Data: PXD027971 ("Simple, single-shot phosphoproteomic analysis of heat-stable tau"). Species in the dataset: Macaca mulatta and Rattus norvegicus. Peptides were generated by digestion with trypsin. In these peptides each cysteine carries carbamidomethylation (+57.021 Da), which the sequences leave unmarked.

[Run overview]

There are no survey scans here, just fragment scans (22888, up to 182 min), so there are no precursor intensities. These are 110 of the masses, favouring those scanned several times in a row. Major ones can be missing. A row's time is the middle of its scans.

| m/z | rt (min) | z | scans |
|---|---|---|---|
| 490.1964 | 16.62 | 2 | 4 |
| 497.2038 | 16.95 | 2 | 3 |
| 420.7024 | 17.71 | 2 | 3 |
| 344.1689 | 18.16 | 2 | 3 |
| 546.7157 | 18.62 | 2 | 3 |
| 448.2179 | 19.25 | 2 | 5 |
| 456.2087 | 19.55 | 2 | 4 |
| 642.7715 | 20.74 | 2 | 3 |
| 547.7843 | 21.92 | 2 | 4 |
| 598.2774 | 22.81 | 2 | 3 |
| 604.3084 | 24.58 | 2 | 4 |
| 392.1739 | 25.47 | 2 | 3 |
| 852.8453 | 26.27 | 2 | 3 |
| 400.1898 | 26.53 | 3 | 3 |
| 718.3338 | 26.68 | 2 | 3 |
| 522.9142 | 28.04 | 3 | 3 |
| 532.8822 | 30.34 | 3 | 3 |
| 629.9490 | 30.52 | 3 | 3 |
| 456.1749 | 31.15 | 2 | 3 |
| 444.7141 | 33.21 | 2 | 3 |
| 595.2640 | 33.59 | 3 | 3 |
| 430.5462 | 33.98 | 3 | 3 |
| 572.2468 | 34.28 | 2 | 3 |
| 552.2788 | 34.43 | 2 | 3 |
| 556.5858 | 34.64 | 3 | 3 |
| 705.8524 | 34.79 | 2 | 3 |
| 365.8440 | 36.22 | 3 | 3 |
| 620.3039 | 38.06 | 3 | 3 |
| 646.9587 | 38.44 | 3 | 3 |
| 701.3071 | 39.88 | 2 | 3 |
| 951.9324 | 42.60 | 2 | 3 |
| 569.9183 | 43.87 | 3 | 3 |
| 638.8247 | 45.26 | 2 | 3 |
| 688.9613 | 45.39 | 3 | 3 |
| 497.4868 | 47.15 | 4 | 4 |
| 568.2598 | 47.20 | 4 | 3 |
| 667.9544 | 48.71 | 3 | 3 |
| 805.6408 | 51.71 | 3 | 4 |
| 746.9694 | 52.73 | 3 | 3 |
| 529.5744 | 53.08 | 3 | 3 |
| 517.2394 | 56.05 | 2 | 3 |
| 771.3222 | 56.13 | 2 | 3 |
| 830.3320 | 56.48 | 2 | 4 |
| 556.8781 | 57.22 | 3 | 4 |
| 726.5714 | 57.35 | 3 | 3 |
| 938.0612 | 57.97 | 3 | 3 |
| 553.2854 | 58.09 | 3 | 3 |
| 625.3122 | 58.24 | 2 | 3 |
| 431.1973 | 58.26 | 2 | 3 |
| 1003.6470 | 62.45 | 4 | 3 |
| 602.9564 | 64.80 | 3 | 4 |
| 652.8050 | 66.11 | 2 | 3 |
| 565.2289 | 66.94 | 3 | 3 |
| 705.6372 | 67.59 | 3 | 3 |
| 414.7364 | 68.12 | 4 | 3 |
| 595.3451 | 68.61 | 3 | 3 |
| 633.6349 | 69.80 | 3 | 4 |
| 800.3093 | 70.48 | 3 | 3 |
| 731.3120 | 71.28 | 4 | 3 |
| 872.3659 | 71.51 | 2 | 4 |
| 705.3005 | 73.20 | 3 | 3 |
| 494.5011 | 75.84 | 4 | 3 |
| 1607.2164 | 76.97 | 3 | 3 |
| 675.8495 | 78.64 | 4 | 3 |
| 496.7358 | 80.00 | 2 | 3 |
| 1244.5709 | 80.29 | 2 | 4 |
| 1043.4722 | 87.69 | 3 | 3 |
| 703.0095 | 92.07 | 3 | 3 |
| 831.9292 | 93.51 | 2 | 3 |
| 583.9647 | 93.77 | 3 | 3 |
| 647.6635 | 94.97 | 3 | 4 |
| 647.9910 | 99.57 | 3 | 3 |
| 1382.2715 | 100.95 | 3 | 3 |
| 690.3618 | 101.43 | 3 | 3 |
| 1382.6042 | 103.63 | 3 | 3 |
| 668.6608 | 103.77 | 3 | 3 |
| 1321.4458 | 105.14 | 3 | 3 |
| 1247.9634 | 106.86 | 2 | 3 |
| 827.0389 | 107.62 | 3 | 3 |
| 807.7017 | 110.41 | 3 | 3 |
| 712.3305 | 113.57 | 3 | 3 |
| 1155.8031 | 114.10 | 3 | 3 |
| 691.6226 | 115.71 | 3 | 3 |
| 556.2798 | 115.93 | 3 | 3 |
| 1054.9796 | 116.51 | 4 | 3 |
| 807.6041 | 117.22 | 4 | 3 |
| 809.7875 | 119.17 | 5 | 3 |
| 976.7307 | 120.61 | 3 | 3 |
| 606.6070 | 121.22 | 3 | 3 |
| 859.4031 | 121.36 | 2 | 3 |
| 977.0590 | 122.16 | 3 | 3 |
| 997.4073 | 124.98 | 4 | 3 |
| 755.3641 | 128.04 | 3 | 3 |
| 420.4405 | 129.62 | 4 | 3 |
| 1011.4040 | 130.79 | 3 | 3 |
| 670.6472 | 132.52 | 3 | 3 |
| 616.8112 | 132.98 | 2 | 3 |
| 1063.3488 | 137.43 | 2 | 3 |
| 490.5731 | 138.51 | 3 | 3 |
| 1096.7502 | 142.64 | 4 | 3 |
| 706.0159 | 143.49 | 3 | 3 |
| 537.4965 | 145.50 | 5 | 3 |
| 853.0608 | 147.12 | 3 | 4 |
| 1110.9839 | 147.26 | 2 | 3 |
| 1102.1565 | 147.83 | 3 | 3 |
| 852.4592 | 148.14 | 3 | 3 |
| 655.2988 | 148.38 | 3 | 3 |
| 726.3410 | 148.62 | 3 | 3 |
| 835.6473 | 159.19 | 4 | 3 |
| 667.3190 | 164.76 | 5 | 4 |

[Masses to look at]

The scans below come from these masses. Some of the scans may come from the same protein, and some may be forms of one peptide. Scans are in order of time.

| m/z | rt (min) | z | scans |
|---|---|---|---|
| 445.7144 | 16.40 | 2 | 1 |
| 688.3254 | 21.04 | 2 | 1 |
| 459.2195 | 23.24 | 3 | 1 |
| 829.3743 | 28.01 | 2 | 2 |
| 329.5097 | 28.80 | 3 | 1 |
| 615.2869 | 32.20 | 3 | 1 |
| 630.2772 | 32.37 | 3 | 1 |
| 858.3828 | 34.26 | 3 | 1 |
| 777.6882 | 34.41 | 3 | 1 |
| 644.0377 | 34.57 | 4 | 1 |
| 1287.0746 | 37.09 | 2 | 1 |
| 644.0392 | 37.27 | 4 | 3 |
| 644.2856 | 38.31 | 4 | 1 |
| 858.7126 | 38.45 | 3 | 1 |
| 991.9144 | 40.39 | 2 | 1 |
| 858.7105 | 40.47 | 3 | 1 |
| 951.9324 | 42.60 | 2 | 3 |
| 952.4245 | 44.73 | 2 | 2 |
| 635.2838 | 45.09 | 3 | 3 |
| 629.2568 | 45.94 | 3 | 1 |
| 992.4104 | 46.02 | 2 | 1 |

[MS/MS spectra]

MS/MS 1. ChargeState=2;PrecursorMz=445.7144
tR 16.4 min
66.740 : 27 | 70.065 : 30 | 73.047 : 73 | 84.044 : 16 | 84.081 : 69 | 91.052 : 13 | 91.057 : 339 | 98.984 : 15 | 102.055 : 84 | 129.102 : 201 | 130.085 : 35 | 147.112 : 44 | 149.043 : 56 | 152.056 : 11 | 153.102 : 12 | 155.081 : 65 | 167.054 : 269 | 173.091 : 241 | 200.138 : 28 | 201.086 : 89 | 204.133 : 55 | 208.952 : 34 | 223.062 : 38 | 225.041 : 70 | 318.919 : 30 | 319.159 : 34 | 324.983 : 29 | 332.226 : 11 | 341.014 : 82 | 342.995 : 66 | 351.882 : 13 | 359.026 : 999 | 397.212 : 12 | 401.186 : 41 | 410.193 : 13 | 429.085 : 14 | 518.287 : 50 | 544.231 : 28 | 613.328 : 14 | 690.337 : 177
Proposed peptides:
- AEGDAKGDK | 85%
Explained peaks: 147.112 = y1, 319.159 = y3, 518.287 = y5, 690.337 = y7, 410.193 = y8^2+, 201.086 = b2, 129.102 = y1-H2O, 130.085 = y1-NH3, 401.186 = y8-H2O^2+, 173.091 = a2, 84.044 = immonium E-H2O, 84.081 = immonium K-NH3, 102.055 = immonium E

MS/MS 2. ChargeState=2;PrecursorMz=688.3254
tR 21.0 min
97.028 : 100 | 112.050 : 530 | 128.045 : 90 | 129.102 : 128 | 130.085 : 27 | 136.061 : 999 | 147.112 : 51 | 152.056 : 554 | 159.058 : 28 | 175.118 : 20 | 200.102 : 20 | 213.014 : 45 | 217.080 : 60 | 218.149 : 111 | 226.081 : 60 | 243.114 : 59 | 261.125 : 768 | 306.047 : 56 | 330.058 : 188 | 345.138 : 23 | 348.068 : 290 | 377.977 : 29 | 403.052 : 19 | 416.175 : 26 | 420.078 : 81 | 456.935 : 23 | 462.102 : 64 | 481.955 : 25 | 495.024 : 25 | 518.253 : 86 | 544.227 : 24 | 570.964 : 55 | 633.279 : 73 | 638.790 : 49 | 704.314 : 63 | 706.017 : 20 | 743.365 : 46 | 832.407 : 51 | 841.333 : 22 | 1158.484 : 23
Proposed peptides:
- TDQAQKADGAGDAK | 90%
Explained peaks: 147.112 = y1, 218.149 = y2, 518.253 = y6, 633.279 = y7, 704.314 = y8, 832.407 = y9, 217.080 = b2, 345.138 = b3, 416.175 = b4, 544.227 = b5, 743.365 = b7, 1158.484 = b12, 129.102 = y1-H2O, 130.085 = y1-NH3

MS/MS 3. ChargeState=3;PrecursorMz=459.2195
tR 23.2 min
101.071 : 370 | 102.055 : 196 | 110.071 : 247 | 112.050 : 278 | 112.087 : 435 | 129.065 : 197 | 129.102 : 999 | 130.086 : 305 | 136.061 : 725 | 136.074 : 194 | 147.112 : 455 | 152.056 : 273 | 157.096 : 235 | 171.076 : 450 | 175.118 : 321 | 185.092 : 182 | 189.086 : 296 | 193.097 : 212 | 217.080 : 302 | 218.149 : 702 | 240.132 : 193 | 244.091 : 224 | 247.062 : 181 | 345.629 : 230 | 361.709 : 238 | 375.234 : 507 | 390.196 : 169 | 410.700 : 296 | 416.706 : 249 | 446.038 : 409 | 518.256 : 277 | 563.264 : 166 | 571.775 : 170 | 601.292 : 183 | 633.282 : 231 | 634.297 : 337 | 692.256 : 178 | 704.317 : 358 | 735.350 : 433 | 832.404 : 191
The same neutral mass as scan 2, at another charge, but 2 min later. Shared peaks include that scan's b2, y1, y2, y6, y7, y8 and y9.
Proposed peptides:
- TDQAQKADGAGDAK | 99%
Explained peaks: 147.112 = y1, 218.149 = y2, 390.196 = y4, 518.256 = y6, 633.282 = y7, 704.317 = y8, 832.404 = y9, 416.706 = y9^2+, 217.080 = b2, 129.102 = y1-H2O, 130.086 = y1-NH3, 571.775 = y12-NH3^2+, 189.086 = a2, 244.091 = ADG internal, 101.071 = immonium Q

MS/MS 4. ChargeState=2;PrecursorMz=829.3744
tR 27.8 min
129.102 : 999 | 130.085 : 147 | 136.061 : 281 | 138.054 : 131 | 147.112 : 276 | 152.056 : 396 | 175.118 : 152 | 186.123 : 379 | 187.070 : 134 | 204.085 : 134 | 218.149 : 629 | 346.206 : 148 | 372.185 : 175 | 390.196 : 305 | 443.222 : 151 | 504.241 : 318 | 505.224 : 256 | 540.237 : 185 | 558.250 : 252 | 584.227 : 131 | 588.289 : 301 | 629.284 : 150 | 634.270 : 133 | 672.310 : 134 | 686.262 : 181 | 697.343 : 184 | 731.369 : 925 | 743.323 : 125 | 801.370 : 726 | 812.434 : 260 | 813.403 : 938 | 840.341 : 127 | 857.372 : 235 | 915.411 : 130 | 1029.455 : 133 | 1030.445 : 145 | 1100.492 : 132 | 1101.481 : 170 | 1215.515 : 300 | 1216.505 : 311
Proposed peptides:
- ADAGKDANNPAENGDAK | 99%
Explained peaks: 147.112 = y1, 218.149 = y2, 390.196 = y4, 504.241 = y5, 801.370 = y8, 915.411 = y9, 1029.455 = y10, 1100.492 = y11, 1215.515 = y12, 672.310 = y13^2+, 187.070 = b2, 443.222 = b5, 558.250 = b6, 629.284 = b7, 743.323 = b8, 857.372 = b9, 129.102 = y1-H2O, 130.085 = y1-NH3, 372.185 = y4-H2O, 540.237 = b6-H2O, 840.341 = b9-NH3, 186.123 = GK internal, 584.227 = PAENGD internal

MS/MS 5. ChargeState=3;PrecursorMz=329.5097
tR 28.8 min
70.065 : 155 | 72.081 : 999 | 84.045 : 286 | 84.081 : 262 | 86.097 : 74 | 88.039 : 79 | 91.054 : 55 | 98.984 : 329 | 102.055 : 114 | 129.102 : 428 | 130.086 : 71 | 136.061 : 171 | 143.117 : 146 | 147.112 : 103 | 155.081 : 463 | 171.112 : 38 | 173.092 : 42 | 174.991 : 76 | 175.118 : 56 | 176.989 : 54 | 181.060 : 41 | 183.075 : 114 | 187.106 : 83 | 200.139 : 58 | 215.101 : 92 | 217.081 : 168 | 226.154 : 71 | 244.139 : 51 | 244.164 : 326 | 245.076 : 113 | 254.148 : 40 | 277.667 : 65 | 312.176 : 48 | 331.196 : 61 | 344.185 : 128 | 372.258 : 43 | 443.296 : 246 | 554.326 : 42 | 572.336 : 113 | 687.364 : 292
Proposed peptides:
- EAVDEAKPK | 99%
Explained peaks: 147.112 = y1, 244.164 = y2, 372.258 = y3, 443.296 = y4, 572.336 = y5, 687.364 = y6, 344.185 = y6^2+, 129.102 = y1-H2O, 130.086 = y1-NH3, 226.154 = y2-H2O, 554.326 = y5-H2O, 277.667 = y5-H2O^2+, 183.075 = b2-H2O, 102.055 = a1, 173.092 = a2, 143.117 = AV-CO internal, 171.112 = AV internal, 187.106 = VD-CO internal, 200.139 = AK internal, 215.101 = VD internal, 217.081 = DE-CO internal, 245.076 = DE internal, 70.065 = immonium P, 72.081 = immonium V, 84.045 = immonium E-H2O, 84.081 = immonium K-NH3, 88.039 = immonium D

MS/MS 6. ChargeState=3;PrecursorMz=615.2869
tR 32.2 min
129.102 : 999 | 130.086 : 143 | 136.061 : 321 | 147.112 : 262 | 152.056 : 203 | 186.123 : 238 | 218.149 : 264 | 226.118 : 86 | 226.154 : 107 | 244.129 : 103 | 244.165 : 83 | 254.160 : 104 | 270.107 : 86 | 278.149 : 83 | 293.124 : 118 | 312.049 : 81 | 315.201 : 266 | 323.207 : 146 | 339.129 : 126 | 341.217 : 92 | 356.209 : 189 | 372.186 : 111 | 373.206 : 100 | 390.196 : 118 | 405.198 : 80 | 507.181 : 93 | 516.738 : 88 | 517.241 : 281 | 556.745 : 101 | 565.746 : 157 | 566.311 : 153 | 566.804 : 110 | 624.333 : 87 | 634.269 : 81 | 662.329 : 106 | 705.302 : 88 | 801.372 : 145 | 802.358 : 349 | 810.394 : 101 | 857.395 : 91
Proposed peptides:
- GKADAGKDANNPAEDGDAK | 90%
Explained peaks: 147.112 = y1, 218.149 = y2, 390.196 = y4, 634.269 = y6, 705.302 = y7, 802.358 = y8, 186.123 = b2, 372.186 = b4, 129.102 = y1-H2O, 130.086 = y1-NH3

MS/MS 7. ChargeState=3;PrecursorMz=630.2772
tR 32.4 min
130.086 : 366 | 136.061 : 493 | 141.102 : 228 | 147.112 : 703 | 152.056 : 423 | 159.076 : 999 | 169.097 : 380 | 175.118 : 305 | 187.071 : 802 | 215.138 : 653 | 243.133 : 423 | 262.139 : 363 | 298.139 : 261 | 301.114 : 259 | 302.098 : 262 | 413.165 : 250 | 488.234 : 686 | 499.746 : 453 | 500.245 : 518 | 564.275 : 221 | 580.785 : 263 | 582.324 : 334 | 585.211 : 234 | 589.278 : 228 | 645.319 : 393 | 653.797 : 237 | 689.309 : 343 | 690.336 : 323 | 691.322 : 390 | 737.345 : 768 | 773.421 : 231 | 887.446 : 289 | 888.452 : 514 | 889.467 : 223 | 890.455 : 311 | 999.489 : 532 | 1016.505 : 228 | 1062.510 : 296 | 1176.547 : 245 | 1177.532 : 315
Proposed peptides:
- DANNPAEDGDAKTDQAQ[+0.9840]K | 60%
- DANNPAEDGDAKTDQ[+0.9840]AQK | 35%
Explained peaks, taking the likeliest candidate: 147.112 = y1, 691.322 = y6, 890.455 = y8, 1062.510 = y10, 1177.532 = y11, 653.797 = y12^2+, 689.309 = y13^2+, 187.071 = b2, 301.114 = b3, 130.086 = y1-NH3, 159.076 = a2, 298.139 = PAE internal, 302.098 = EDG internal, 413.165 = PAED internal, 585.211 = PAEDGD internal

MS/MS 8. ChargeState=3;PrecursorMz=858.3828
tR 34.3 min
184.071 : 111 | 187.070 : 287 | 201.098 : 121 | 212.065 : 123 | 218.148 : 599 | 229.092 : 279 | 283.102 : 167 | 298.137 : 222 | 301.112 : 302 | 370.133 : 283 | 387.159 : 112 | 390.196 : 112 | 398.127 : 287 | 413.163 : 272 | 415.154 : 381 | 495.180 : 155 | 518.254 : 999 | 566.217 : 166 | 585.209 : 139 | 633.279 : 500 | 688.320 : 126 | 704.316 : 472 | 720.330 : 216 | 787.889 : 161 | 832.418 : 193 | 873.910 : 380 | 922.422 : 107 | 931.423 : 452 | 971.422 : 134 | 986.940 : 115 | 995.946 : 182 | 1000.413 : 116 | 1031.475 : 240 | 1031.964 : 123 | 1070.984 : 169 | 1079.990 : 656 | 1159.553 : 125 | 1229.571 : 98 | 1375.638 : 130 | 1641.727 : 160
Relative to scan 3, the neutral mass is about 1197.49 Da heavier. The peaks in common include that scan's y2, y4, y6, y7, y8 and y9.
Proposed peptides:
- DANNPAEDGDAKTDQAQKADGAGDAK | 99%
Explained peaks: 218.148 = y2, 390.196 = y4, 518.254 = y6, 633.279 = y7, 704.316 = y8, 832.418 = y9, 1159.553 = y12, 1375.638 = y14, 688.320 = y14^2+, 787.889 = y16^2+, 873.910 = y18^2+, 931.423 = y19^2+, 995.946 = y20^2+, 1079.990 = y22^2+, 187.070 = b2, 301.112 = b3, 415.154 = b4, 922.422 = y19-H2O^2+, 986.940 = y20-H2O^2+, 1070.984 = y22-H2O^2+, 283.102 = b3-H2O, 398.127 = b4-NH3, 495.180 = b5-NH3, 566.217 = b6-NH3, 387.159 = a4, 201.098 = NN-CO internal, 229.092 = NN internal, 298.137 = PAE internal, 413.163 = PAED internal, 585.209 = PAEDGD internal

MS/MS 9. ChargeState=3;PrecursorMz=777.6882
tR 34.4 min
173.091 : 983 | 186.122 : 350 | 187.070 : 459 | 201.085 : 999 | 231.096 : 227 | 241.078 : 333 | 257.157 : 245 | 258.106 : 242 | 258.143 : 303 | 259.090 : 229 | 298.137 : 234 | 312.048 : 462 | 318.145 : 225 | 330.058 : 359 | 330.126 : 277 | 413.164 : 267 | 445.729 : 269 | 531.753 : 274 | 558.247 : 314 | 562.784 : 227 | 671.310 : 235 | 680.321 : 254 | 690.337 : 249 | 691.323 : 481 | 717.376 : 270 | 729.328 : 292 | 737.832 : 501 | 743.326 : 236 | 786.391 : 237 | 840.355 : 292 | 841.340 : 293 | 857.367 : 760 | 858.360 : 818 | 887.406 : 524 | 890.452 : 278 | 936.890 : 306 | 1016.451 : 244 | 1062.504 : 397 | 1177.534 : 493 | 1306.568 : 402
Proposed peptides:
- ADAGKDANNPAEDGDAKTDQ[+0.9840]AQK | 60%
- ADAGKDANNPAEDGDAKTDQAQ[+0.9840]K | 20%
Explained peaks, taking the likeliest candidate: 691.323 = y6, 890.452 = y8, 445.729 = y8^2+, 1062.504 = y10, 531.753 = y10^2+, 1177.534 = y11, 1306.568 = y12, 737.832 = y14^2+, 187.070 = b2, 258.106 = b3, 558.247 = b6, 743.326 = b8, 857.367 = b9, 257.157 = y2-H2O, 258.143 = y2-NH3, 173.091 = AE-CO internal, 186.122 = GK internal, 201.085 = AE internal, 298.137 = PAE internal, 413.164 = PAED internal

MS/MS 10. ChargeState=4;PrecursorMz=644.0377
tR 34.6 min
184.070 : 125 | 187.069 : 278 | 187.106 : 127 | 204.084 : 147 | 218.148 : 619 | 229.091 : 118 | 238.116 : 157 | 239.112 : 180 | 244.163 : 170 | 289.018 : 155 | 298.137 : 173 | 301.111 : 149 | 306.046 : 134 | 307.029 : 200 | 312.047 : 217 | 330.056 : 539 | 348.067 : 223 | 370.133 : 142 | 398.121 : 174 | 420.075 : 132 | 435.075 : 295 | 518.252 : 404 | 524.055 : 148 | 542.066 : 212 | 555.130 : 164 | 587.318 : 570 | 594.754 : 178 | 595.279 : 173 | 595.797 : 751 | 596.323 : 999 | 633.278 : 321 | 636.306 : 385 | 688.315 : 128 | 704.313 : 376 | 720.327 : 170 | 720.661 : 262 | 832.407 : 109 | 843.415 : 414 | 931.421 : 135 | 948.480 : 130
Same neutral mass as scan 8, at another charge and at about the same time. Shared peaks include that scan's b3, y2, y6, y7, y8, y9, y14^2+ and y19^2+.
Proposed peptides:
- DANNPAEDGDAKTDQAQKADGAGDAK | 90%
Explained peaks: 218.148 = y2, 518.252 = y6, 633.278 = y7, 704.313 = y8, 832.407 = y9, 688.315 = y14^2+, 931.421 = y19^2+, 720.327 = y22^3+, 187.069 = b2, 301.111 = b3, 298.137 = PAE internal, 720.661 = y22^3+ 13C

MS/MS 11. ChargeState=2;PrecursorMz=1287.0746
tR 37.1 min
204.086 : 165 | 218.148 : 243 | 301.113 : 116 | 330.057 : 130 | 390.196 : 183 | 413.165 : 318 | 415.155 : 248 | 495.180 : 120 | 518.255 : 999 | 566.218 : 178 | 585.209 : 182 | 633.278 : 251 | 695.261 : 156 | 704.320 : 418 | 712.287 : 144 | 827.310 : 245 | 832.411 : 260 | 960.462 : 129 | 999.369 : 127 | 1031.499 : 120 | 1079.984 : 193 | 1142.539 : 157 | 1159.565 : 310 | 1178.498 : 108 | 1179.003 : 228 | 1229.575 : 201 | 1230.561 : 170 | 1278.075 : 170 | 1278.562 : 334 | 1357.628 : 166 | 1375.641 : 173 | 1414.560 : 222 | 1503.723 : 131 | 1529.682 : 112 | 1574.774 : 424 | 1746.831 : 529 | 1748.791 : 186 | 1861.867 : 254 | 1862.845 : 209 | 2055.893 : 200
Same neutral mass as scan 8, in a different charge state, but 3 min later. Shared peaks include scan 8's y4, y6, y7, y8, y9, y12, y14 and y22^2+.
Proposed peptides:
- DANNPAEDGDAKTDQAQKADGAGDAK | 99%
Explained peaks: 218.148 = y2, 390.196 = y4, 518.255 = y6, 633.278 = y7, 704.320 = y8, 832.411 = y9, 960.462 = y10, 1031.499 = y11, 1159.565 = y12, 1375.641 = y14, 1503.723 = y15, 1574.774 = y16, 1746.831 = y18, 1861.867 = y19, 1079.984 = y22^2+, 1229.575 = y25^2+, 301.113 = b3, 415.155 = b4, 712.287 = b7, 827.310 = b8, 999.369 = b10, 1414.560 = b14, 2055.893 = b20, 1178.498 = b24^2+, 1142.539 = y12-NH3, 1357.628 = y14-H2O, 495.180 = b5-NH3, 566.218 = b6-NH3, 695.261 = b7-NH3, 1278.075 = prec-H2O^2+, 1278.562 = prec-NH3^2+, 413.165 = PAED internal, 585.209 = PAEDGD internal, 1179.003 = b24^2+ 13C

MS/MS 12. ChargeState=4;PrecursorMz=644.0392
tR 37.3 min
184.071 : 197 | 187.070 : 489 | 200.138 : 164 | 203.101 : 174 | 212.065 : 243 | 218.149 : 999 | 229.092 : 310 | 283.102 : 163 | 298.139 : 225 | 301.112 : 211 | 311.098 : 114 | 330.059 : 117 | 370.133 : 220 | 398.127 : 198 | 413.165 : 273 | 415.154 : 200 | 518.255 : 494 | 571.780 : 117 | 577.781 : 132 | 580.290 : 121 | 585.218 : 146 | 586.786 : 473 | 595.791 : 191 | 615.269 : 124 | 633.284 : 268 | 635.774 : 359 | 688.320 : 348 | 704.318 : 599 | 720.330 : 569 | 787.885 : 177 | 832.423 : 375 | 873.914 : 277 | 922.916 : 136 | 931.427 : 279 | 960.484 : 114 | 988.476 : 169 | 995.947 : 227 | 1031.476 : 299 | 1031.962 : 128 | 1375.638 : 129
Same neutral mass as scan 8, at another charge, but 3 min later. Recurring here: that scan's y8, y9, y14, y14^2+, y16^2+, y18^2+, y19^2+ and y20^2+.
Proposed peptides:
- DANNPAEDGDAKTDQAQKADGAGDAK | 99%
Explained peaks: 218.149 = y2, 518.255 = y6, 633.284 = y7, 704.318 = y8, 832.423 = y9, 580.290 = y12^2+, 1375.638 = y14, 688.320 = y14^2+, 787.885 = y16^2+, 873.914 = y18^2+, 931.427 = y19^2+, 995.947 = y20^2+, 1031.476 = y21^2+, 720.330 = y22^3+, 187.070 = b2, 301.112 = b3, 415.154 = b4, 200.138 = y2-H2O, 615.269 = y7-H2O, 571.780 = y12-NH3^2+, 922.916 = y19-NH3^2+, 283.102 = b3-H2O, 398.127 = b4-NH3, 229.092 = NN internal, 298.139 = PAE internal, 413.165 = PAED internal

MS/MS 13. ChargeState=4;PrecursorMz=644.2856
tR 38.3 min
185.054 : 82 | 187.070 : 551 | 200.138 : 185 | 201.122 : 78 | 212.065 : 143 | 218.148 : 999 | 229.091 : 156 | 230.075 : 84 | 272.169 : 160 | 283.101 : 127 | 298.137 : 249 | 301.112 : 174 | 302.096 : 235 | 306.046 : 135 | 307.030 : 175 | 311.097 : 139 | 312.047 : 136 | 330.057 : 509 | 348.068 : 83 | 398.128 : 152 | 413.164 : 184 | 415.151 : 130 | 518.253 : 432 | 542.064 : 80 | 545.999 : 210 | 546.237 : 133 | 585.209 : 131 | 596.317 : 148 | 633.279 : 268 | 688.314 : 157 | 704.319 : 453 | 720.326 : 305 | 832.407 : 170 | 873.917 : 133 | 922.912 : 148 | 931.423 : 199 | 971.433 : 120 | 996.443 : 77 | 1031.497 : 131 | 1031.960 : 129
Proposed peptides:
- DANNPAEDGDAKTDQAQKADGAGDAK as its M+1 isotope | 80%
Explained peaks: 218.148 = y2, 518.253 = y6, 633.279 = y7, 704.319 = y8, 832.407 = y9, 1031.497 = y11, 688.314 = y14^2+, 873.917 = y18^2+, 931.423 = y19^2+, 720.326 = y22^3+, 187.070 = b2, 301.112 = b3, 415.151 = b4, 200.138 = y2-H2O, 201.122 = y2-NH3, 922.912 = y19-NH3^2+, 283.101 = b3-H2O, 398.128 = b4-NH3, 229.091 = NN internal, 298.137 = PAE internal, 302.096 = EDG internal, 413.164 = PAED internal, 585.209 = PAEDGD internal

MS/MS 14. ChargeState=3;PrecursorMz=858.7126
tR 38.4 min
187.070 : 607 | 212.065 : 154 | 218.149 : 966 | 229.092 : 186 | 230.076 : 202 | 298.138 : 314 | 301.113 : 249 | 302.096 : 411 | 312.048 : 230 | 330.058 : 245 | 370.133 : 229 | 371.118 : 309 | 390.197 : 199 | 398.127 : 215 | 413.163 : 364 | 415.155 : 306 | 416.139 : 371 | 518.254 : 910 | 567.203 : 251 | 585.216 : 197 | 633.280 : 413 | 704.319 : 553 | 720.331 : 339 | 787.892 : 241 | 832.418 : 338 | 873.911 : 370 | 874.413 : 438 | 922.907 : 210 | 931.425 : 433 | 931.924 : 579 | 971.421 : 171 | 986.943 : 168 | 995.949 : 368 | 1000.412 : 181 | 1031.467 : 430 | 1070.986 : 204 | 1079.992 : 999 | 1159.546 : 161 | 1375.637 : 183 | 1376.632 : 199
Against scan 11, this peptide measures about 0.98 Da heavier. Recurring here: scan 11's y2, y4, y6, y7, y8, y9, y14 and y22^2+. Shifted by that mass: scan 11's b3 to 302.096, b4 to 416.139.
Proposed peptides:
- DAN[+0.9840]NPAEDGDAKTDQAQKADGAGDAK | 60%
- DANN[+0.9840]PAEDGDAKTDQAQKADGAGDAK | 30%
- DANNPAEDGDAKTDQAQKADGAGDAK as its M+1 isotope | 5%
Explained peaks, taking the likeliest candidate: 218.149 = y2, 390.197 = y4, 518.254 = y6, 633.280 = y7, 704.319 = y8, 832.418 = y9, 1375.637 = y14, 787.892 = y16^2+, 873.911 = y18^2+, 931.425 = y19^2+, 995.949 = y20^2+, 1031.467 = y21^2+, 1079.992 = y22^2+, 187.070 = b2, 302.096 = b3, 416.139 = b4, 971.421 = b19^2+, 922.907 = y19-NH3^2+, 986.943 = y20-H2O^2+, 1070.986 = y22-H2O^2+, 398.127 = b4-H2O, 567.203 = b6-NH3, 230.076 = N[+0.9840]N internal, 298.138 = PAE internal, 301.113 = AN[+0.9840]N internal, 413.163 = PAED internal, 585.216 = PAEDGD internal, 874.413 = y18^2+ 13C, 931.924 = y19^2+ 13C, 1376.632 = y14 13C

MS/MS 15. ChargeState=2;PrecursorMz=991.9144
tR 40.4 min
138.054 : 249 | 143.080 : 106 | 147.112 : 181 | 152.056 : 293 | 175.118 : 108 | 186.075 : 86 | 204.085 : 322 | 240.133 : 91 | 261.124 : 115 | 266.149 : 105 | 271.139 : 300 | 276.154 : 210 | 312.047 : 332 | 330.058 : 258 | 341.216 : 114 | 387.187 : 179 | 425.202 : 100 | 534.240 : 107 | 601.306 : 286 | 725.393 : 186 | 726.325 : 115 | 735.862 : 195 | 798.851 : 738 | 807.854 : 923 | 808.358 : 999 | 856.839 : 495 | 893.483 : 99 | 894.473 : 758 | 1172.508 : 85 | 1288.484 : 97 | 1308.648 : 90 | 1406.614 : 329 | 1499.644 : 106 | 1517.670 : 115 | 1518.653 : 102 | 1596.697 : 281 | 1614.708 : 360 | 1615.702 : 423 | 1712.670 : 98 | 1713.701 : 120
Proposed peptides:
- AAQPPTETAESS[+79.9663]QAEEEK | 45%
- AAQPPTETAES[+79.9663]SQAEEEK | 40%
- AAQPPTET[+79.9663]AESSQAEEEK | 5%
Explained peaks, taking the likeliest candidate: 147.112 = y1, 276.154 = y2, 534.240 = y4, 1288.484 = y11, 1712.670 = y15, 856.839 = y15^2+, 143.080 = b2, 271.139 = b3, 387.187 = y3-H2O, 1517.670 = y14-H3PO4, 1614.708 = y15-H3PO4, 807.854 = y15-H3PO4^2+, 425.202 = PPTE internal, 808.358 = y15-H3PO4^2+ 13C, 1615.702 = y15-H3PO4 13C

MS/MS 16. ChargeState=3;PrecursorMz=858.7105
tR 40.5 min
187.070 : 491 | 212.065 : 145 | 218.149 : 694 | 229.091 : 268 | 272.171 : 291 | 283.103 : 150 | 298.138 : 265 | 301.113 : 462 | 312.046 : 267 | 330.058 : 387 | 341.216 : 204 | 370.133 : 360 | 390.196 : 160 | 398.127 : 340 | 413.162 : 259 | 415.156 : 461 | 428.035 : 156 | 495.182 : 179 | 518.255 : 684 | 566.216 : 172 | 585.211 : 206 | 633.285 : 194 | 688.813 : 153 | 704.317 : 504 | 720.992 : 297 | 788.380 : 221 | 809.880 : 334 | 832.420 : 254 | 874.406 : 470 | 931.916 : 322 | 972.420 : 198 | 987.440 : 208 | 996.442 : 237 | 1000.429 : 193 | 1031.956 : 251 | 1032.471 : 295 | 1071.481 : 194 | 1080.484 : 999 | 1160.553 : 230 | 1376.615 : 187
Compared with scan 11, this peptide measures about 0.98 Da heavier. The peaks in common include scan 11's b3, b4, y2, y4, y6, y7, y8 and y9. Moved by the same mass, divided by the ion's charge: that scan's y12 to 1160.553, y14 to 1376.615, y22^2+ to 1080.484.
Proposed peptides:
- DANNPAEDGDAKTDQ[+0.9840]AQKADGAGDAK | 55%
- DANNPAEDGDAKTDQAQ[+0.9840]KADGAGDAK | 40%
Explained peaks, taking the likeliest candidate: 218.149 = y2, 390.196 = y4, 518.255 = y6, 633.285 = y7, 704.317 = y8, 832.420 = y9, 1160.553 = y12, 1376.615 = y14, 688.813 = y14^2+, 788.380 = y16^2+, 874.406 = y18^2+, 931.916 = y19^2+, 996.442 = y20^2+, 1031.956 = y21^2+, 1080.484 = y22^2+, 187.070 = b2, 301.113 = b3, 415.156 = b4, 987.440 = y20-H2O^2+, 1071.481 = y22-H2O^2+, 283.103 = b3-H2O, 398.127 = b4-NH3, 495.182 = b5-NH3, 566.216 = b6-NH3, 229.091 = NN internal, 298.138 = PAE internal, 413.162 = PAED internal, 585.211 = PAEDGD internal

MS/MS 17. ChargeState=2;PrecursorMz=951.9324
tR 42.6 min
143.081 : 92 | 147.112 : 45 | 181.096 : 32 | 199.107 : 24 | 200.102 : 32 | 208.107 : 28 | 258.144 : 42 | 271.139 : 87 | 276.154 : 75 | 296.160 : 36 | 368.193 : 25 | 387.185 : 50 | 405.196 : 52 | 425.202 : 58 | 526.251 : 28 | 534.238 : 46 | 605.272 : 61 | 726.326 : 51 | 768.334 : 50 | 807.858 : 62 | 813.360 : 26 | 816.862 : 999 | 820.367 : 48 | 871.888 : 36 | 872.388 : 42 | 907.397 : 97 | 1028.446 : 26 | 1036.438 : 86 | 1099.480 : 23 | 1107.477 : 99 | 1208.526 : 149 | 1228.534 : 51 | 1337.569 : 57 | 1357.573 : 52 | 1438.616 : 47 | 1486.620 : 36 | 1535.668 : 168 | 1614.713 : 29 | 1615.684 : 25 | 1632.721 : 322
Proposed peptides:
- AAQPPTETAESSQAEEEK | 99%
Explained peaks: 147.112 = y1, 276.154 = y2, 405.196 = y3, 534.238 = y4, 605.272 = y5, 820.367 = y7, 907.397 = y8, 1036.438 = y9, 1107.477 = y10, 1208.526 = y11, 1337.569 = y12, 1438.616 = y13, 1535.668 = y14, 768.334 = y14^2+, 1632.721 = y15, 816.862 = y15^2+, 143.081 = b2, 271.139 = b3, 368.193 = b4, 258.144 = y2-H2O, 387.185 = y3-H2O, 1614.713 = y15-H2O, 1615.684 = y15-NH3, 807.858 = y15-H2O^2+, 871.888 = y16-H2O^2+, 181.096 = PT-H2O internal, 199.107 = PT internal, 200.102 = AQ internal, 296.160 = PPT internal, 425.202 = PPTE internal, 526.251 = PPTET internal, 872.388 = y16-H2O^2+ 13C

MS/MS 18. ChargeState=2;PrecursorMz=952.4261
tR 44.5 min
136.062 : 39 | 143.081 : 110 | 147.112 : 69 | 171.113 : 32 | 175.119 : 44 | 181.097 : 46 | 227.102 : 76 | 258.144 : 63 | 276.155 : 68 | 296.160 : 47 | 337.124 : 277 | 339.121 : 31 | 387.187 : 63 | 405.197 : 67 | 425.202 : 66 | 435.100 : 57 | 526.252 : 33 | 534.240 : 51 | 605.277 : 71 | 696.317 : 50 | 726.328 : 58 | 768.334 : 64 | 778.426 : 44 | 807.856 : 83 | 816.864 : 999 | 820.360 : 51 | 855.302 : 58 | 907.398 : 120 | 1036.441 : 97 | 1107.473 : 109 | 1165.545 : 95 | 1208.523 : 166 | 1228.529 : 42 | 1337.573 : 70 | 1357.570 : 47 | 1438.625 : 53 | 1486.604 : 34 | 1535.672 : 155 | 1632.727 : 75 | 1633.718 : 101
Relative to scan 17, the neutral mass is about 0.99 Da heavier. Recurring here: that scan's y10, y11, y12, y13, y14, y14^2+, y15 and y15^2+.
Proposed peptides:
- AAQ[+0.9840]PPTETAESSQAEEEK | 65%
- AAQPPTETAESSQAEEEK as its M+1 isotope | 35%
Explained peaks, taking the likeliest candidate: 147.112 = y1, 276.155 = y2, 405.197 = y3, 534.240 = y4, 605.277 = y5, 820.360 = y7, 907.398 = y8, 1036.441 = y9, 1107.473 = y10, 1208.523 = y11, 1337.573 = y12, 1438.625 = y13, 1535.672 = y14, 768.334 = y14^2+, 1632.727 = y15, 816.864 = y15^2+, 143.081 = b2, 696.317 = b7, 258.144 = y2-H2O, 387.187 = y3-H2O, 807.856 = y15-H2O^2+, 227.102 = Q[+0.9840]P internal, 296.160 = PPT internal, 425.202 = Q[+0.9840]PPT internal, 526.252 = PPTET internal, 1633.718 = y15 13C

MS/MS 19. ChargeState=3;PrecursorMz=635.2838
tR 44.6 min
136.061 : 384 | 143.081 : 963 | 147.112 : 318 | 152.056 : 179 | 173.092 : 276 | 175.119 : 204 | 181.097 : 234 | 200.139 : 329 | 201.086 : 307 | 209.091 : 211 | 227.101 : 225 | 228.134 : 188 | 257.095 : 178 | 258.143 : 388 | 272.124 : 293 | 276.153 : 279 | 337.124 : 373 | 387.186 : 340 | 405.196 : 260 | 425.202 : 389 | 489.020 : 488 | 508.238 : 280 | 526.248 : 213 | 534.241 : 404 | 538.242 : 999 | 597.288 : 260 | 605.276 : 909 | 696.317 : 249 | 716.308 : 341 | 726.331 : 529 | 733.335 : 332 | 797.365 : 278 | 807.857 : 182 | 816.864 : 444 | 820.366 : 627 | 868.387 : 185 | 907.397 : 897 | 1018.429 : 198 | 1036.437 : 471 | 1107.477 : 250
Against scan 17, this peptide measures about 0.98 Da heavier. Recurring here: that scan's y3, y4, y5, y7, y8, y9, y10 and y15^2+. Moved by the same mass: scan 17's b3 to 272.124.
Proposed peptides:
- AAQ[+0.9840]PPTETAESSQAEEEK | 99%
Explained peaks: 147.112 = y1, 276.153 = y2, 405.196 = y3, 534.241 = y4, 605.276 = y5, 733.335 = y6, 820.366 = y7, 907.397 = y8, 1036.437 = y9, 1107.477 = y10, 816.864 = y15^2+, 143.081 = b2, 272.124 = b3, 696.317 = b7, 797.365 = b8, 258.143 = y2-H2O, 387.186 = y3-H2O, 716.308 = y6-NH3, 1018.429 = y9-H2O, 807.857 = y15-H2O^2+, 173.092 = TA internal, 201.086 = AQ[+0.9840] internal, 227.101 = Q[+0.9840]P internal, 425.202 = Q[+0.9840]PPT internal, 526.248 = PPTET internal, 597.288 = PPTETA internal

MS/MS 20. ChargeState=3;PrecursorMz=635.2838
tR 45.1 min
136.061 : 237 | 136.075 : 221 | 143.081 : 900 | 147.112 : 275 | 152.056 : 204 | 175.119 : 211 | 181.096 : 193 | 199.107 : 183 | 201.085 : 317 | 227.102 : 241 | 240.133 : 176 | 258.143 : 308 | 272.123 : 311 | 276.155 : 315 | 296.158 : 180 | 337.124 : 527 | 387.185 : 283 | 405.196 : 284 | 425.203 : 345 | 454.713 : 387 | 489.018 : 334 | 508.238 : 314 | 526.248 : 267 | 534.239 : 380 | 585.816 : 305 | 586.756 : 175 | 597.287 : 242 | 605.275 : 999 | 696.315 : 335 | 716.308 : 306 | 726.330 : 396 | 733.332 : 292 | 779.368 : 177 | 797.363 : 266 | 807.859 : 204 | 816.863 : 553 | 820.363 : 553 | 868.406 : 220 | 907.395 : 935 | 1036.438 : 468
Same precursor as scan 19. Shared peaks include scan 19's y3, y4, y5, y6, y7, y8, y9 and y15^2+.
Proposed peptides:
- AAQ[+0.9840]PPTETAESSQAEEEK | 99%
Explained peaks: 147.112 = y1, 276.155 = y2, 405.196 = y3, 534.239 = y4, 605.275 = y5, 733.332 = y6, 820.363 = y7, 907.395 = y8, 1036.438 = y9, 816.863 = y15^2+, 143.081 = b2, 272.123 = b3, 696.315 = b7, 797.363 = b8, 868.406 = b9, 258.143 = y2-H2O, 387.185 = y3-H2O, 716.308 = y6-NH3, 807.859 = y15-H2O^2+, 181.096 = PT-H2O internal, 199.107 = PT internal, 201.085 = AQ[+0.9840] internal, 227.102 = Q[+0.9840]P internal, 296.158 = PPT internal, 425.203 = Q[+0.9840]PPT internal, 526.248 = PPTET internal, 597.287 = PPTETA internal

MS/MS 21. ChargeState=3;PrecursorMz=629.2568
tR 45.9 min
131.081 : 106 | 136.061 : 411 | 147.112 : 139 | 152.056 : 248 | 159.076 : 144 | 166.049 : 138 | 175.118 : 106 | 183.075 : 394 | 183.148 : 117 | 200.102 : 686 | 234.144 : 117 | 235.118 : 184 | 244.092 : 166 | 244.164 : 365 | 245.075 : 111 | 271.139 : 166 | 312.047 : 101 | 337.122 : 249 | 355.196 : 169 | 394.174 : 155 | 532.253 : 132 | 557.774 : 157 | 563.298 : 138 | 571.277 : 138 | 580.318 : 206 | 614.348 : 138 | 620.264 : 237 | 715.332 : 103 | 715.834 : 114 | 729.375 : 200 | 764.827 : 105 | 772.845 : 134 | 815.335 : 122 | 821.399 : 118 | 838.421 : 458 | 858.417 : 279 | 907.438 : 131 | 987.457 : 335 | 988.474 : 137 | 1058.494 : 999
Proposed peptides:
- GGEDGSGSPHS[+79.9663]PPHLCSK | 90%
Explained peaks: 147.112 = y1, 234.144 = y2, 394.174 = y3, 838.421 = y7, 620.264 = y10^2+, 244.092 = b3, 821.399 = y7-NH3, 907.438 = y8-H3PO4, 571.277 = y10-H3PO4^2+, 715.332 = y14-H3PO4^2+, 772.845 = y15-H3PO4^2+, 715.834 = y14-H3PO4^2+ 13C

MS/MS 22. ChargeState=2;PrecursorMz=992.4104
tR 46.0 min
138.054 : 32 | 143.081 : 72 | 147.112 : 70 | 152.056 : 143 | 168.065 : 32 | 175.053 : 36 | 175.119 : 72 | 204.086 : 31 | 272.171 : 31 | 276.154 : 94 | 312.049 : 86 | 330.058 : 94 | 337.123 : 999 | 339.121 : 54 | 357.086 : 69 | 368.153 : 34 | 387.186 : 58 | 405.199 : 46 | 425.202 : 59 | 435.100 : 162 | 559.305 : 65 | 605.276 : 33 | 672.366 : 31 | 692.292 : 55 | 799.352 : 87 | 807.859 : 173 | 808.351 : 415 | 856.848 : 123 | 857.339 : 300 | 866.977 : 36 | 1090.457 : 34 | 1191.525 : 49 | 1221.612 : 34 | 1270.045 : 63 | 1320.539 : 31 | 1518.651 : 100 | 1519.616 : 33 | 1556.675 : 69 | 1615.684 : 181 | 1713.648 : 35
Against scan 19, this peptide measures about 79.98 Da heavier. Shared peaks include that scan's b2, y1, y2, y3 and y5.
Proposed peptides:
- AAQPPT[+79.9663]ETAESSQ[+0.9840]AEEEK | 90%
Explained peaks: 147.112 = y1, 276.154 = y2, 405.199 = y3, 605.276 = y5, 857.339 = y15^2+, 143.081 = b2, 387.186 = y3-H2O, 1090.457 = y10-H2O, 1320.539 = y12-H2O, 1518.651 = y14-H3PO4, 1615.684 = y15-H3PO4, 808.351 = y15-H3PO4^2+

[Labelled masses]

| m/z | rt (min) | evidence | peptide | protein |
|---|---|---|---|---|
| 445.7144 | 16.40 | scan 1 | AEGDAKGDK | Hmgn2 |
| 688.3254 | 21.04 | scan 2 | TDQAQKADGAGDAK | Hmgn2 |
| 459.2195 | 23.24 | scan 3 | TDQAQKADGAGDAK | Hmgn2 |
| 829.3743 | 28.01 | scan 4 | ADAGKDANNPAENGDAK | a variant or close relative of Hmgn2 |
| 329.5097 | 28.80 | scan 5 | EAVDEAKPK | Gap43 |
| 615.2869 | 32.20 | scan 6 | GKADAGKDANNPAEDGDAK | Hmgn2 |
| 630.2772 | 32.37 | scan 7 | DANNPAEDGDAKTDQAQ[+0.9840]K (site uncertain) | Hmgn2 |
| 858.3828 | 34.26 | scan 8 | DANNPAEDGDAKTDQAQKADGAGDAK | Hmgn2 |
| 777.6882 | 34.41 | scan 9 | ADAGKDANNPAEDGDAKTDQ[+0.9840]AQK (site uncertain) | Hmgn2 |
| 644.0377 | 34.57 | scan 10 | DANNPAEDGDAKTDQAQKADGAGDAK | Hmgn2 |
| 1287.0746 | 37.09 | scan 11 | DANNPAEDGDAKTDQAQKADGAGDAK | Hmgn2 |
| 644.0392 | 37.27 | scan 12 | DANNPAEDGDAKTDQAQKADGAGDAK | Hmgn2 |
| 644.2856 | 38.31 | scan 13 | DANNPAEDGDAKTDQAQKADGAGDAK as its M+1 isotope (uncertain) | Hmgn2, if the peptide is right |
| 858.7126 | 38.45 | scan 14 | DAN[+0.9840]NPAEDGDAKTDQAQKADGAGDAK (modification uncertain) | Hmgn2 |
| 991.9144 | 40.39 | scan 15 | AAQPPTETAESS[+79.9663]QAEEEK (site uncertain) | Gap43 |
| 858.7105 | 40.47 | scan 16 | DANNPAEDGDAKTDQ[+0.9840]AQKADGAGDAK (site uncertain) | Hmgn2 |
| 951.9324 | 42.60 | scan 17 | AAQPPTETAESSQAEEEK | Gap43 |
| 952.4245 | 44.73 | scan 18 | AAQ[+0.9840]PPTETAESSQAEEEK (uncertain) | Gap43 |
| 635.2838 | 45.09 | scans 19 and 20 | AAQ[+0.9840]PPTETAESSQAEEEK | Gap43 |
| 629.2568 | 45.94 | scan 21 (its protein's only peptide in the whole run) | GGEDGSGSPHS[+79.9663]PPHLCSK | Wnk1 (rests on one peptide) |
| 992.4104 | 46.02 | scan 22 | AAQPPT[+79.9663]ETAESSQ[+0.9840]AEEEK | Gap43 |

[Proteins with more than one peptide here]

- Scans 1, 2, 3, 4, 6, 7, 8, 9, 10, 11, 12, 14 and 16: 7 peptides of Non-histone chromosomal protein HMG-17 (Hmgn2, P18437, Rattus norvegicus) or of its close relatives. Scan 13 may belong here too.
- Scans 5, 15, 17, 18, 19, 20 and 22: 2 peptides of Neuromodulin (Gap43, P07936, Rattus norvegicus). These scans cover residues 181-207 of its 226 residues.